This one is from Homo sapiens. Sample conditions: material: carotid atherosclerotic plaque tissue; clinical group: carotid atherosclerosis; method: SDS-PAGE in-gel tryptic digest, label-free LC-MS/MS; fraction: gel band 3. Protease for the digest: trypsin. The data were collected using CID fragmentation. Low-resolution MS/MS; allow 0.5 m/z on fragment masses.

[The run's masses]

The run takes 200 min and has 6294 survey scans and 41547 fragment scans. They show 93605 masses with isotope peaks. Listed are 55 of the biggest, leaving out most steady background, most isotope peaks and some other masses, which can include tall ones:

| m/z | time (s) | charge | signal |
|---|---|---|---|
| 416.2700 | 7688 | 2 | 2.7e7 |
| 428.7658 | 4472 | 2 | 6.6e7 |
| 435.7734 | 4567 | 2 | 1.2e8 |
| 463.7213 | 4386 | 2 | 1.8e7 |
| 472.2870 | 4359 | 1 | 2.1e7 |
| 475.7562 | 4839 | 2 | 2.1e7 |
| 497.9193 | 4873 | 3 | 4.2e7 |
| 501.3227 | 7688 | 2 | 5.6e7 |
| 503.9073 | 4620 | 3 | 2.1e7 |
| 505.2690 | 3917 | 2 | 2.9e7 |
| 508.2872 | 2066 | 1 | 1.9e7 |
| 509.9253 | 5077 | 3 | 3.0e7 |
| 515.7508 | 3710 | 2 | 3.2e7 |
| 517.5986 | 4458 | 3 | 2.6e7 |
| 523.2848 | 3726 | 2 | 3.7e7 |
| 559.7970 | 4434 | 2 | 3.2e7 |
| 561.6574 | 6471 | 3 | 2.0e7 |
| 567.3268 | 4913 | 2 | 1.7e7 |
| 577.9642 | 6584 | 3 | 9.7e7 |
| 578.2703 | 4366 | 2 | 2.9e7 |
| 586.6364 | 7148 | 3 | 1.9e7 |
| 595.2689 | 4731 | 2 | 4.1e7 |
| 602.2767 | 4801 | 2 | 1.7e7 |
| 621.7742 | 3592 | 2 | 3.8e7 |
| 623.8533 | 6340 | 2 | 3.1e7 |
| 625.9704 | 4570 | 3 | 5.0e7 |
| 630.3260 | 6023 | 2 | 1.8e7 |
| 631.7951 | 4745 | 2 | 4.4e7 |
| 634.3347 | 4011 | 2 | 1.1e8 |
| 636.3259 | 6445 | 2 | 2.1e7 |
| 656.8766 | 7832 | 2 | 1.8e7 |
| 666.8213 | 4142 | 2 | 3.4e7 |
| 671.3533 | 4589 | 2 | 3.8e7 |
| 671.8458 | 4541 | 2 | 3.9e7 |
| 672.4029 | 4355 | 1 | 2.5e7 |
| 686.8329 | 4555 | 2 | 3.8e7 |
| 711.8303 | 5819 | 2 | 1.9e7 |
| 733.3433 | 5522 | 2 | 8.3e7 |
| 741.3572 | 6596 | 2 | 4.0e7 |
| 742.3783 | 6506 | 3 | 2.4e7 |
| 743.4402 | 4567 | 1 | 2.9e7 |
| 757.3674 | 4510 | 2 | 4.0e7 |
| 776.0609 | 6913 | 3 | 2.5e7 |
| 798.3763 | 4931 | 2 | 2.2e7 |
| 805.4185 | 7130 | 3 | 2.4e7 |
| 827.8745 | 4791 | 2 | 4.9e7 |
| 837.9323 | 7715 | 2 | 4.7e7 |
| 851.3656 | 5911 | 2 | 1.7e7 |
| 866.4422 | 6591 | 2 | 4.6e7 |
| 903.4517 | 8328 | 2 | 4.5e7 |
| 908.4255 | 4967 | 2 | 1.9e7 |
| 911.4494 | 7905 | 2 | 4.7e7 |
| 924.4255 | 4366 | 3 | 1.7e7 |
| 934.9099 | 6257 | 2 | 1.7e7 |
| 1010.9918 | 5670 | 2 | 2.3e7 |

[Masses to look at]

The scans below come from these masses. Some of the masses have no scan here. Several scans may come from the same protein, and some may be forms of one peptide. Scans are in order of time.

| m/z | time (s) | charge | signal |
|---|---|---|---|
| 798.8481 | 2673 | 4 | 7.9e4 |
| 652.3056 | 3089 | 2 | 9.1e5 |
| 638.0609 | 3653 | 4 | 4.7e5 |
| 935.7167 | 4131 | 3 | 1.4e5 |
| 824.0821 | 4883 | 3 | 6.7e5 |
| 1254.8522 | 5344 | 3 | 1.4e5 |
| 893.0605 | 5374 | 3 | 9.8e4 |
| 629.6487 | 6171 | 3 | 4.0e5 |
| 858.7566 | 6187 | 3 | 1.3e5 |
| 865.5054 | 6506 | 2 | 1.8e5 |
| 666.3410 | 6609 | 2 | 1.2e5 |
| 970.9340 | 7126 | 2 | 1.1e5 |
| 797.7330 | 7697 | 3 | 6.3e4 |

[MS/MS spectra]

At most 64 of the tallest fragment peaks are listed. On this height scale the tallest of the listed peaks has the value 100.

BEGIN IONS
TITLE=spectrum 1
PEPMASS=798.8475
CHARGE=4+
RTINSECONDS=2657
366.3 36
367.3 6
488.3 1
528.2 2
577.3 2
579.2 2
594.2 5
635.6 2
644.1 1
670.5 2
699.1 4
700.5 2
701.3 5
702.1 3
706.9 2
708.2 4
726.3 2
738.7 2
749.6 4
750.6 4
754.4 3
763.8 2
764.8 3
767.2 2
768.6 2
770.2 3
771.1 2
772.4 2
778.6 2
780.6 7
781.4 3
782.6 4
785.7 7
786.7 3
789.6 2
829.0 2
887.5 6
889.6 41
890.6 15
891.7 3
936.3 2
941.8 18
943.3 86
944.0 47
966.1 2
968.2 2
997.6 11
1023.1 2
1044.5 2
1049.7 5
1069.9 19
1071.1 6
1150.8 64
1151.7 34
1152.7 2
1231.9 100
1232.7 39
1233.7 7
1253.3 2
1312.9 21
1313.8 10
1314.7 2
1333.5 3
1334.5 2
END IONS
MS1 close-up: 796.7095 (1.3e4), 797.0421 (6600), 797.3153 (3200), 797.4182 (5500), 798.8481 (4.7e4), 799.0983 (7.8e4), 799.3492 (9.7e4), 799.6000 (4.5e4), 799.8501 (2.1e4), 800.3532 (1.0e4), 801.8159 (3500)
Hits: not identified

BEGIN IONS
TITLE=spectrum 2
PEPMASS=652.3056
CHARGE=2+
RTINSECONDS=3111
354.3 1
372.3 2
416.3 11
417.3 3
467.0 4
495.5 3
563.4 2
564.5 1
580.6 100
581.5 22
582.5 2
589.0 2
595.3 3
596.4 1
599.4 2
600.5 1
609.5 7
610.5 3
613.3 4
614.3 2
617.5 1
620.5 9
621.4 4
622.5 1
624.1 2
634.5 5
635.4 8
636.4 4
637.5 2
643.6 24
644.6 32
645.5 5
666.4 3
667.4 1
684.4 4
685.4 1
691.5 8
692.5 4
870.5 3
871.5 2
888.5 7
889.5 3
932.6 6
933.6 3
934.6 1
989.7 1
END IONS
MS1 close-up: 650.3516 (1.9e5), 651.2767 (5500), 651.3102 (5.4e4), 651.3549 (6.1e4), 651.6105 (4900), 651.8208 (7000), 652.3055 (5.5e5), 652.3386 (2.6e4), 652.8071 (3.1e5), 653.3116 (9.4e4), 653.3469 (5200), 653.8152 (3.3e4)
Hits: unidentified

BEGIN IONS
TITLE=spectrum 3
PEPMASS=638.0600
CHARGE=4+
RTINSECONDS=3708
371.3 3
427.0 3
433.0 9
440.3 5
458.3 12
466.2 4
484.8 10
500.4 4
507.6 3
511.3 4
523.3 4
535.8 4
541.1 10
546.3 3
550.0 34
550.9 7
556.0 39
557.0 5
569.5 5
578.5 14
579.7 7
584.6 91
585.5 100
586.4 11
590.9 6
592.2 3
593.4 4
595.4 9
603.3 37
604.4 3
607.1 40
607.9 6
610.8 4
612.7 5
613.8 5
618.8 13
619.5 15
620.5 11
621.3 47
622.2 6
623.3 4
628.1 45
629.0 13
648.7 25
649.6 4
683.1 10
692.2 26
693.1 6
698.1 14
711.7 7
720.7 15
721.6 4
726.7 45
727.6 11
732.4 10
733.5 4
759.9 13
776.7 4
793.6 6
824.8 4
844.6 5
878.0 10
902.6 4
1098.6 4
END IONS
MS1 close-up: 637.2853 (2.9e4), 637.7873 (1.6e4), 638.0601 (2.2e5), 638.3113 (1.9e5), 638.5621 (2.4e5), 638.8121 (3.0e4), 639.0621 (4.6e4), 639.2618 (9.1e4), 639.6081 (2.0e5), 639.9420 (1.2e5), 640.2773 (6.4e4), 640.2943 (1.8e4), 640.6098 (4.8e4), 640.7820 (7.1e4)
Hits:
1. GDTGAKGEP(ox)GP(ox)VGVQGPP(ox)GPAGEEGKR (speculative, 30%)
From: Collagen alpha-1(I) chain (COL1A1, P02452), if the peptide is right
Peak labels:
| m/z | ion |
|---|---|
| 584.6 | y12(2+) |
| 648.7 | y13(2+) |
| 698.1 | y14(2+) |
| 726.7 | y15(2+) |
| 484.8 | y15(3+) |
| 1098.6 | b12 |
| 550.0 | b12(2+) |
| 578.5 | b13(2+) |
| 628.1 | b14(2+) |
| 692.2 | b15(2+) |
| 720.7 | b16(2+) |
| 902.6 | b20(2+) |
| 618.8 | b14-H2O(2+) |
| 683.1 | b15-H2O(2+) |
| 759.9 | b17-H2O(2+) or y24(3+) |

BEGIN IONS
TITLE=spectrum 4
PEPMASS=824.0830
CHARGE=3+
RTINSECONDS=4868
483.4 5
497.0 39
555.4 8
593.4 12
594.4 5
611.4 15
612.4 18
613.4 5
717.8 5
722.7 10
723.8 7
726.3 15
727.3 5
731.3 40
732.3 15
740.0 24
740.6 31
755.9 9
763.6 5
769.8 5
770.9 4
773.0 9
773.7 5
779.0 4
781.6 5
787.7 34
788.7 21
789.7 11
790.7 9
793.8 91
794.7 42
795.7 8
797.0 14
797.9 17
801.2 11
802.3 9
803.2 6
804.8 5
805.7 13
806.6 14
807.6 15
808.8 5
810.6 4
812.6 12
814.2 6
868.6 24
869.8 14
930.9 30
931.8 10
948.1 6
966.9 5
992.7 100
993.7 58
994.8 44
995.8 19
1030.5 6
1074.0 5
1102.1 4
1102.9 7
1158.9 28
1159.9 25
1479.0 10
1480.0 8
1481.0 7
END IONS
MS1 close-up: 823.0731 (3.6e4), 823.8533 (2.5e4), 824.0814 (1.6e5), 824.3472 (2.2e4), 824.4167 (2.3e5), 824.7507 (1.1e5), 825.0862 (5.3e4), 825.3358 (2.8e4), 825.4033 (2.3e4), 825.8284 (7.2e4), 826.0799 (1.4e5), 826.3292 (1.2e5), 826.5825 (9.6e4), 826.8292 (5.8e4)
Hits:
1. GPP(ox)GSAGAP(ox)GKDGLNGLP(ox)GPIGP(ox)P(ox)GPR (speculative, 15%)
2. GPP(ox)GSAGAP(ox)GKDGLNGLP(ox)GPIGPP(ox)GP(ox)R (speculative, 15%)
The doubt is over which residue is modified.
From: Collagen alpha-1(I) chain (COL1A1, P02452), if the peptide is right
Peak labels (top candidate):
| m/z | ion |
|---|---|
| 555.4 | y5 |
| 612.4 | y6 |
| 992.7 | y10 |
| 497.0 | y10(2+) |
| 930.9 | y19(2+) |
| 1030.5 | y22(2+) |
| 1074.0 | y23(2+) |
| 1102.1 | y24(2+) |
| 1158.9 | y25(2+) |
| 483.4 | b6 |
| 611.4 | b8 |
| 1479.0 | b17 |
| 740.0 | b17(2+) |
| 593.4 | b8-H2O |
| 763.6 | b10-H2O |
| 787.7 | b18-H2O(2+) |
| 613.4 | y6 13C |
| 993.7 | y10 13C |
| 1480.0 | b17 13C |

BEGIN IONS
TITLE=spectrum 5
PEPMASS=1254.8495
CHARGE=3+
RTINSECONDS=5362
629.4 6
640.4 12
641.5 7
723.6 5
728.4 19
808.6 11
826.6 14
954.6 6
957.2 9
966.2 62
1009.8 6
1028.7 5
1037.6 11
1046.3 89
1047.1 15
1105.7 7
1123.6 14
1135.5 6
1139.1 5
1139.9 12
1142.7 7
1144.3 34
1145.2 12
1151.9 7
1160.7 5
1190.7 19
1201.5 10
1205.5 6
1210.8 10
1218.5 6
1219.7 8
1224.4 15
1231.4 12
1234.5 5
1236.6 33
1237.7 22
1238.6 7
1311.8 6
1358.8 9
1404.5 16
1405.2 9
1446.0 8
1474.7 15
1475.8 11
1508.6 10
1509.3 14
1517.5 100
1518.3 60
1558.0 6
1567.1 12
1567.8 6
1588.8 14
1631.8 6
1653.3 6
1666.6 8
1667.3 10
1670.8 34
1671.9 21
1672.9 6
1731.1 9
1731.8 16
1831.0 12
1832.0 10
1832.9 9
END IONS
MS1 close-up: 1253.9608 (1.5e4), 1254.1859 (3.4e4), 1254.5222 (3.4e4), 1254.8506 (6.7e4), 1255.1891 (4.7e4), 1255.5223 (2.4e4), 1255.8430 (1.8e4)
Hits:
1. NC(cam)PGAEVPEGEC(cam)C(cam)P(ox)VC(cam)PDGSESPTDQETTGVEGPK (speculative, 30%)
From: Collagen alpha-1(I) chain (COL1A1, P02452), if the peptide is right
Peak labels:
| m/z | ion |
|---|---|
| 1160.7 | y11 |
| 1358.8 | y13 |
| 723.6 | y14(2+) |
| 966.2 | y19(2+) |
| 1046.3 | y20(2+) |
| 1151.9 | y22(2+) |
| 1518.3 | y28(2+) |
| 629.4 | b6 |
| 728.4 | b7 |
| 954.6 | b9 |
| 1667.3 | b31(2+) |
| 1731.8 | b32(2+) |
| 1509.3 | y28-H2O(2+) |
| 1123.6 | b11-NH3 |

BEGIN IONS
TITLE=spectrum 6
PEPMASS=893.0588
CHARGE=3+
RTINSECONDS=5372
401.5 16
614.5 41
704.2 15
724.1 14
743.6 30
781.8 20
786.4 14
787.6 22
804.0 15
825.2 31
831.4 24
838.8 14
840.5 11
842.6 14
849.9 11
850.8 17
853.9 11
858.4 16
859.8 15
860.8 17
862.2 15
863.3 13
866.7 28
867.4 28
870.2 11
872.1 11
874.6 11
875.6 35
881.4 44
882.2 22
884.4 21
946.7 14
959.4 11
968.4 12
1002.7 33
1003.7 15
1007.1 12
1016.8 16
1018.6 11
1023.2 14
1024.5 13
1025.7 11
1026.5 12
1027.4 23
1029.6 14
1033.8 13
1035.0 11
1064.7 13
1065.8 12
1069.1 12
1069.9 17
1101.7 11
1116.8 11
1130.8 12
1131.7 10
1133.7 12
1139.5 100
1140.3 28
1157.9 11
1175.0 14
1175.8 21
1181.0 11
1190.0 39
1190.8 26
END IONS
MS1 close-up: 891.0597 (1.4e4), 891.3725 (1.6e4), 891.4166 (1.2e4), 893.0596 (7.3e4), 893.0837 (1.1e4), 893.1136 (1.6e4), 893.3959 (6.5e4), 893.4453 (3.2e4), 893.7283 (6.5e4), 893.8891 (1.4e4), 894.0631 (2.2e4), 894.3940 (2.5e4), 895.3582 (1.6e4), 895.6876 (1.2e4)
Hits:
1. GIETPQC(cam)DQSTGQC(pam)VC(cam)VEGVEGPR (speculative, 35%)
From: Laminin subunit beta-1 (LAMB1, P07942), if the peptide is right
Peak labels:
| m/z | ion |
|---|---|
| 614.5 | y6 |
| 743.6 | y7 |
| 842.6 | y8 |
| 1002.7 | y9 |
| 1101.7 | y10 |
| 781.8 | y14(2+) |
| 825.2 | y15(2+) |
| 946.7 | y17(2+) |
| 1026.5 | y18(2+) |
| 1139.5 | y20(2+) |
| 1190.0 | y21(2+) |
| 401.5 | b4 |
| 786.4 | b7 |
| 1029.6 | b9 |
| 1116.8 | b10 |
| 838.8 | b15(2+) |
| 968.4 | b17(2+) |
| 1003.7 | y9 13C |

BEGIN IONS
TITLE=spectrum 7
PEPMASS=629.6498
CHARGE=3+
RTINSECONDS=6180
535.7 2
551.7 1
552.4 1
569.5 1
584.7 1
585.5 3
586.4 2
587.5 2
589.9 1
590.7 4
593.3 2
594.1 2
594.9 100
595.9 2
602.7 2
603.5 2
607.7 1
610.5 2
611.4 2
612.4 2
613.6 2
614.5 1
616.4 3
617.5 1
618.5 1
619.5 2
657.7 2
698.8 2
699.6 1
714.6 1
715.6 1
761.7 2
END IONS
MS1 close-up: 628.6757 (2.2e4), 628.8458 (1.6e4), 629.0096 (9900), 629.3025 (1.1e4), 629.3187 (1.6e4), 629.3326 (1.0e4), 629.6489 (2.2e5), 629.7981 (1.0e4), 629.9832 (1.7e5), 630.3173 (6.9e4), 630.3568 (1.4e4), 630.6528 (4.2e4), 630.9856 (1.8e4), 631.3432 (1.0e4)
Hits: none found

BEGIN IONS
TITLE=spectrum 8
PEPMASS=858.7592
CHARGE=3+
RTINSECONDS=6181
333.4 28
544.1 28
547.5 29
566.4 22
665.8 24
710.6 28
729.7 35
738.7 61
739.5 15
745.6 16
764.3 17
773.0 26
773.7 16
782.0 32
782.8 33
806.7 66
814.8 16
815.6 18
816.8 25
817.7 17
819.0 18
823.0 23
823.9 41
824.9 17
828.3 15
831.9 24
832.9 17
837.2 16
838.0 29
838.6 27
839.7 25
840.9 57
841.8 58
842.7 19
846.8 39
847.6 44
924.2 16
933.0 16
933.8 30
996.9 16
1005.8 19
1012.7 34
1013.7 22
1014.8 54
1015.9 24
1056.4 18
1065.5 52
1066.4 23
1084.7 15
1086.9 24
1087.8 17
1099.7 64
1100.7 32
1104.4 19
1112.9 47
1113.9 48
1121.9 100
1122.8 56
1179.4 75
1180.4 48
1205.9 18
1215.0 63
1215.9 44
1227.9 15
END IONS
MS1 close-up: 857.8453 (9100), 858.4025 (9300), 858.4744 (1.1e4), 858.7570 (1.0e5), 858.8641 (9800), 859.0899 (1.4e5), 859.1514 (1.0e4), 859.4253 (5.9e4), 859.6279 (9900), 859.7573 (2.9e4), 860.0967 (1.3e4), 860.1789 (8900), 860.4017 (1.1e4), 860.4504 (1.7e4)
Hits:
1. GM(ox)TRPLSTLISSSQSC(pam)QYTLDAK (fair, 70%)
2. GMTRP(ox)LSTLISSSQSC(pam)QYTLDAK (speculative, 20%)
The doubt is over which residue is modified.
From: Apolipoprotein B-100 (APOB, P04114)
Peak labels (top candidate):
| m/z | ion |
|---|---|
| 333.4 | y3 |
| 547.5 | y5 |
| 710.6 | y6 |
| 838.6 | y7 |
| 1012.7 | y8 |
| 1099.7 | y9 |
| 1227.9 | y10 |
| 1086.9 | b10 |
| 544.1 | b10(2+) |
| 738.7 | b14(2+) |
| 782.0 | b15(2+) |
| 933.0 | b17(2+) |
| 1014.8 | b18(2+) |
| 1065.5 | b19(2+) |
| 1121.9 | b20(2+) |
| 1179.4 | b21(2+) |
| 1215.0 | b22(2+) |
| 729.7 | b14-H2O(2+) |
| 924.2 | b17-H2O(2+) |
| 1005.8 | b18-H2O(2+) |
| 1205.9 | b22-H2O(2+) |
| 1013.7 | y8 13C |
| 1087.8 | b10 13C |
| 1100.7 | y9 13C |

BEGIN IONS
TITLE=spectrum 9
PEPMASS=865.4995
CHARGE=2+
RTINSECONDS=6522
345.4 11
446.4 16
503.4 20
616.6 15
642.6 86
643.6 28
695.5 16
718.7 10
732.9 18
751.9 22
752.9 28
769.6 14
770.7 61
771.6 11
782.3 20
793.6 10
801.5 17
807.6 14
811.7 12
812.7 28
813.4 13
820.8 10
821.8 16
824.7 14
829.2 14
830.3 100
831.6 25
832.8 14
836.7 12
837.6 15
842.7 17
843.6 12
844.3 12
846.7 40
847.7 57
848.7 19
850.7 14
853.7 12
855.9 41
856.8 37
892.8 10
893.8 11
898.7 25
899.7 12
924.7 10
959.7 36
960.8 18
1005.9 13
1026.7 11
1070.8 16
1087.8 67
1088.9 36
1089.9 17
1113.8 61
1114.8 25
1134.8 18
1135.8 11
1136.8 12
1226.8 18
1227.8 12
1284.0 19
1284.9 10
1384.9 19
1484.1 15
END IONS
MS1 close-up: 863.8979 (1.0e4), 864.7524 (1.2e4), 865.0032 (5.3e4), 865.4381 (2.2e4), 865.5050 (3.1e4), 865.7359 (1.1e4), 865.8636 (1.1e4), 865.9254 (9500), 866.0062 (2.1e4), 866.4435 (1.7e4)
Hits:
1. ILLYISQQQPVTVAR isolated at M+1 (good, 90%)
From: FK506-binding protein 15 (FKBP15, Q5T1M5)
Peak labels:
| m/z | ion |
|---|---|
| 345.4 | y3 |
| 446.4 | y4 |
| 642.6 | y6 |
| 770.7 | y7 |
| 898.7 | y8 |
| 1026.7 | y9 |
| 1113.8 | y10 |
| 1226.8 | y11 |
| 503.4 | b4 |
| 616.6 | b5 |
| 831.6 | b7 |
| 959.7 | b8 |
| 1087.8 | b9 |
| 1284.0 | b11 |
| 1384.9 | b12 |
| 1484.1 | b13 |
| 1070.8 | b9-NH3 |
| 855.9 | precursor-H2O(2+) |
| 643.6 | y6 13C |
| 771.6 | y7 13C |
| 832.8 | b7 13C |
| 899.7 | y8 13C |
| 960.8 | b8 13C |
| 1088.9 | b9 13C |
| 1114.8 | y10 13C |
| 1227.8 | y11 13C |
| 1284.9 | b11 13C |

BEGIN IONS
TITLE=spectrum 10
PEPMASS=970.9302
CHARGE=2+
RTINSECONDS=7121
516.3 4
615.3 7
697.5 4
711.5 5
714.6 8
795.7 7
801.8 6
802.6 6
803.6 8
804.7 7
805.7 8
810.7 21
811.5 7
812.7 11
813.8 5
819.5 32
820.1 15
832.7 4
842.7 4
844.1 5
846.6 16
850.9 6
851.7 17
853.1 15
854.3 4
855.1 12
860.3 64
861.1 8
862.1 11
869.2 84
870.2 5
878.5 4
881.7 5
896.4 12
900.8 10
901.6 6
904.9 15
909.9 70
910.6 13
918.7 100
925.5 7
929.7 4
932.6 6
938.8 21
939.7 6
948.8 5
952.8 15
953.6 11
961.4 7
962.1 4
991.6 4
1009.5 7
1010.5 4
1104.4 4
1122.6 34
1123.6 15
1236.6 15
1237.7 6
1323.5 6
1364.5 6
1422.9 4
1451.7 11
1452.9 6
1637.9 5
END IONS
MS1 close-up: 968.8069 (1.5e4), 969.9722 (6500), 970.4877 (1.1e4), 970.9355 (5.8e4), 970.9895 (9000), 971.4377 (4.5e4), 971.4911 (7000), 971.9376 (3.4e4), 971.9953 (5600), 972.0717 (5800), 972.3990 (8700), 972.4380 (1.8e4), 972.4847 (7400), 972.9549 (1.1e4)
Hits:
1. DDRERFC(cam)ENTQAGEGR isolated at M+1 (tentative, 60%)
From: Golgi apparatus protein 1 (GLG1, Q92896), if the peptide is right
Peak labels:
| m/z | ion |
|---|---|
| 516.3 | b4 |
| 819.5 | b6 |
| 1323.5 | b10 |
| 1451.7 | b11 |
| 1104.4 | y10-NH3 |
| 846.6 | y14-H2O(2+) or b14-NH3(2+) |
| 855.1 | b14(2+) or y14(2+) |
| 1452.9 | b11 13C |

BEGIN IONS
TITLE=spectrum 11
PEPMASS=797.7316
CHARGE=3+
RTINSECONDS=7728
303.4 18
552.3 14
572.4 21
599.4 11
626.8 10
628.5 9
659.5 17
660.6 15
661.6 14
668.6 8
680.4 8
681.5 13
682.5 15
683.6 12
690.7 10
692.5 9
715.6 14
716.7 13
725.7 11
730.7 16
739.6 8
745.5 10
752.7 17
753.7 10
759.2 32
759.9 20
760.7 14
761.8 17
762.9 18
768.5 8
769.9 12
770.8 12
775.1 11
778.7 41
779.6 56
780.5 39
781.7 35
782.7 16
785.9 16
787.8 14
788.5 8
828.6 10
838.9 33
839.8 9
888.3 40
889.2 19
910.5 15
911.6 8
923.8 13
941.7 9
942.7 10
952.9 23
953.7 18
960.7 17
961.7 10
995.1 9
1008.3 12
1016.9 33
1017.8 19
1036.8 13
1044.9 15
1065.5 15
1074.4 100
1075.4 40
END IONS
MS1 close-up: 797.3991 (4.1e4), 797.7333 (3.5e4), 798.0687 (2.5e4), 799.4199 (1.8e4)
Hits:
1. DKDQEVLLQ(deam)TFLDDASPGDKR (good, 85%)
2. DKDQEVLLQTFLDDASPGDKR isolated at M+1 (speculative, 5%)
From: Apolipoprotein B-100 (APOB, P04114)
Peak labels (top candidate):
| m/z | ion |
|---|---|
| 303.4 | y2 |
| 572.4 | y5 |
| 659.5 | y6 |
| 730.7 | y7 |
| 960.7 | y9 |
| 838.9 | y15(2+) |
| 888.3 | y16(2+) |
| 1016.9 | y18(2+) |
| 715.6 | b6 |
| 828.6 | b7 |
| 941.7 | b8 |
| 910.5 | b16(2+) |
| 599.4 | b5-NH3 |
| 961.7 | y9 13C |

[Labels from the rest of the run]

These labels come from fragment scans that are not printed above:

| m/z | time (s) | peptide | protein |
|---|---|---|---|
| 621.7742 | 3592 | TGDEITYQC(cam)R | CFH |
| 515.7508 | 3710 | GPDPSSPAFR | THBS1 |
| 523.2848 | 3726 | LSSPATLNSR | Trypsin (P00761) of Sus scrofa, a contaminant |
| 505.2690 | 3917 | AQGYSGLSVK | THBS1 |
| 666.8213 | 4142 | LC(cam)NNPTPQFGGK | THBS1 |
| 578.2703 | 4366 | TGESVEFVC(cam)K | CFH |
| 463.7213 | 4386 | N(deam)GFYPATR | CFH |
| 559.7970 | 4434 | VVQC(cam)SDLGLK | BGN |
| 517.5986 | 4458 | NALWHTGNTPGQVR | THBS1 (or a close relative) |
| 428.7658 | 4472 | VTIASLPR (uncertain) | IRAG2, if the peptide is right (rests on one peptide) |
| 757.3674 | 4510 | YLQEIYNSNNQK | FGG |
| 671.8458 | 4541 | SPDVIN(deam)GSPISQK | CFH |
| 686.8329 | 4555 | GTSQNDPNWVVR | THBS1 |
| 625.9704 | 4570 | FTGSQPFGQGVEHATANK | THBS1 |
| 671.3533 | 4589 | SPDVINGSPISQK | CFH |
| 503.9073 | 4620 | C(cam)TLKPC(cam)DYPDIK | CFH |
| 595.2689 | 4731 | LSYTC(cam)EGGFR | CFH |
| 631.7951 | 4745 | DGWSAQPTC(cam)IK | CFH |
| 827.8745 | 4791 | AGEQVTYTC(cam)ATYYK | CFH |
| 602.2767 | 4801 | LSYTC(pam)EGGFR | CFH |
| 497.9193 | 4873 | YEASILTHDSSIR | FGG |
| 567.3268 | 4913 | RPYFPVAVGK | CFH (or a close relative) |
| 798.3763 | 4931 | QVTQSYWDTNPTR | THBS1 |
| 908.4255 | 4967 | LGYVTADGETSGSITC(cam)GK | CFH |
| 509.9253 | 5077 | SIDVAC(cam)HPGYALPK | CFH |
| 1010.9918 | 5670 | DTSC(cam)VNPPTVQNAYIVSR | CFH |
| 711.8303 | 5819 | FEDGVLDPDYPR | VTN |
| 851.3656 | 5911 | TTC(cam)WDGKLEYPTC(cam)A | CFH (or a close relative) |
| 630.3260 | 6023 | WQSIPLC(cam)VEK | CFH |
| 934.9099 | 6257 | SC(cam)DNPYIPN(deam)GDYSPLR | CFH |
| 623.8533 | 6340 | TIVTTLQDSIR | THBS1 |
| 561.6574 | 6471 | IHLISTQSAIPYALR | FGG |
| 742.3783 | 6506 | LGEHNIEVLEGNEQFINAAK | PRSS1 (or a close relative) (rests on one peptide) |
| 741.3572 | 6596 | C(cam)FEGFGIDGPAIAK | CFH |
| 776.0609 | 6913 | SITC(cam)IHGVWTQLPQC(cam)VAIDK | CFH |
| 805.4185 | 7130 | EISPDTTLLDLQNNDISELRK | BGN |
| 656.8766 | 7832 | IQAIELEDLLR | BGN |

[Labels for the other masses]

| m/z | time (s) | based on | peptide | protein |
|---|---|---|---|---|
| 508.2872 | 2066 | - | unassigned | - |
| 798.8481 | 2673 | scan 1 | unassigned | - |
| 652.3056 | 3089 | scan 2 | unassigned | - |
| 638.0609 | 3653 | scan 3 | GDTGAKGEP(ox)GP(ox)VGVQGPP(ox)GPAGEEGKR (only a guess) | COL1A1, if the peptide is right |
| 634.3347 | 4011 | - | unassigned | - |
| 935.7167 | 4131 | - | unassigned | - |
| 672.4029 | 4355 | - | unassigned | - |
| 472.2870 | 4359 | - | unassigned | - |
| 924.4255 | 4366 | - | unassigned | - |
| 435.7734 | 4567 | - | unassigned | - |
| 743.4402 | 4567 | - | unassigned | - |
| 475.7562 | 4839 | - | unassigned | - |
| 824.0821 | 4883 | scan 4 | GPP(ox)GSAGAP(ox)GKDGLNGLP(ox)GPIGP(ox)P(ox)GPR (only a guess) | COL1A1, if the peptide is right |
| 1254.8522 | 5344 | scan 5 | NC(cam)PGAEVPEGEC(cam)C(cam)P(ox)VC(cam)PDGSESPTDQETTGVEGPK (only a guess) | COL1A1, if the peptide is right |
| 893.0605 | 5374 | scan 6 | GIETPQC(cam)DQSTGQC(pam)VC(cam)VEGVEGPR (only a guess) | LAMB1, if the peptide is right |
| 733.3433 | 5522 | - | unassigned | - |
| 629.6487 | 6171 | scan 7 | unassigned | - |
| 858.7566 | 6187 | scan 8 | GM(ox)TRPLSTLISSSQSC(pam)QYTLDAK (site uncertain) | APOB |
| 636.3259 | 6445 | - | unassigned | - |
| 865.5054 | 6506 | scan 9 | ILLYISQQQPVTVAR isolated at M+1 | FKBP15 |
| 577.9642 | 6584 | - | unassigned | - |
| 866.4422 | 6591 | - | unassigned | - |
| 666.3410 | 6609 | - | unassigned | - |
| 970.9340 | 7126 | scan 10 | DDRERFC(cam)ENTQAGEGR isolated at M+1 (uncertain) | GLG1, if the peptide is right |
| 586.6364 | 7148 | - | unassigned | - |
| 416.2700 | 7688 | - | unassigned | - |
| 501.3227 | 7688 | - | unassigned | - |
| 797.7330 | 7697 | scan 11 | DKDQEVLLQ(deam)TFLDDASPGDKR (modification uncertain) | APOB |
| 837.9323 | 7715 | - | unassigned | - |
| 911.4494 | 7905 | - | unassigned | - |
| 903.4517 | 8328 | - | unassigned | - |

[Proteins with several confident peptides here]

- Scans 8 and 11: 2 peptides of Apolipoprotein B-100 (APOB, P04114). These scans cover residues 230-252 and 538-558 of its 4563 residues.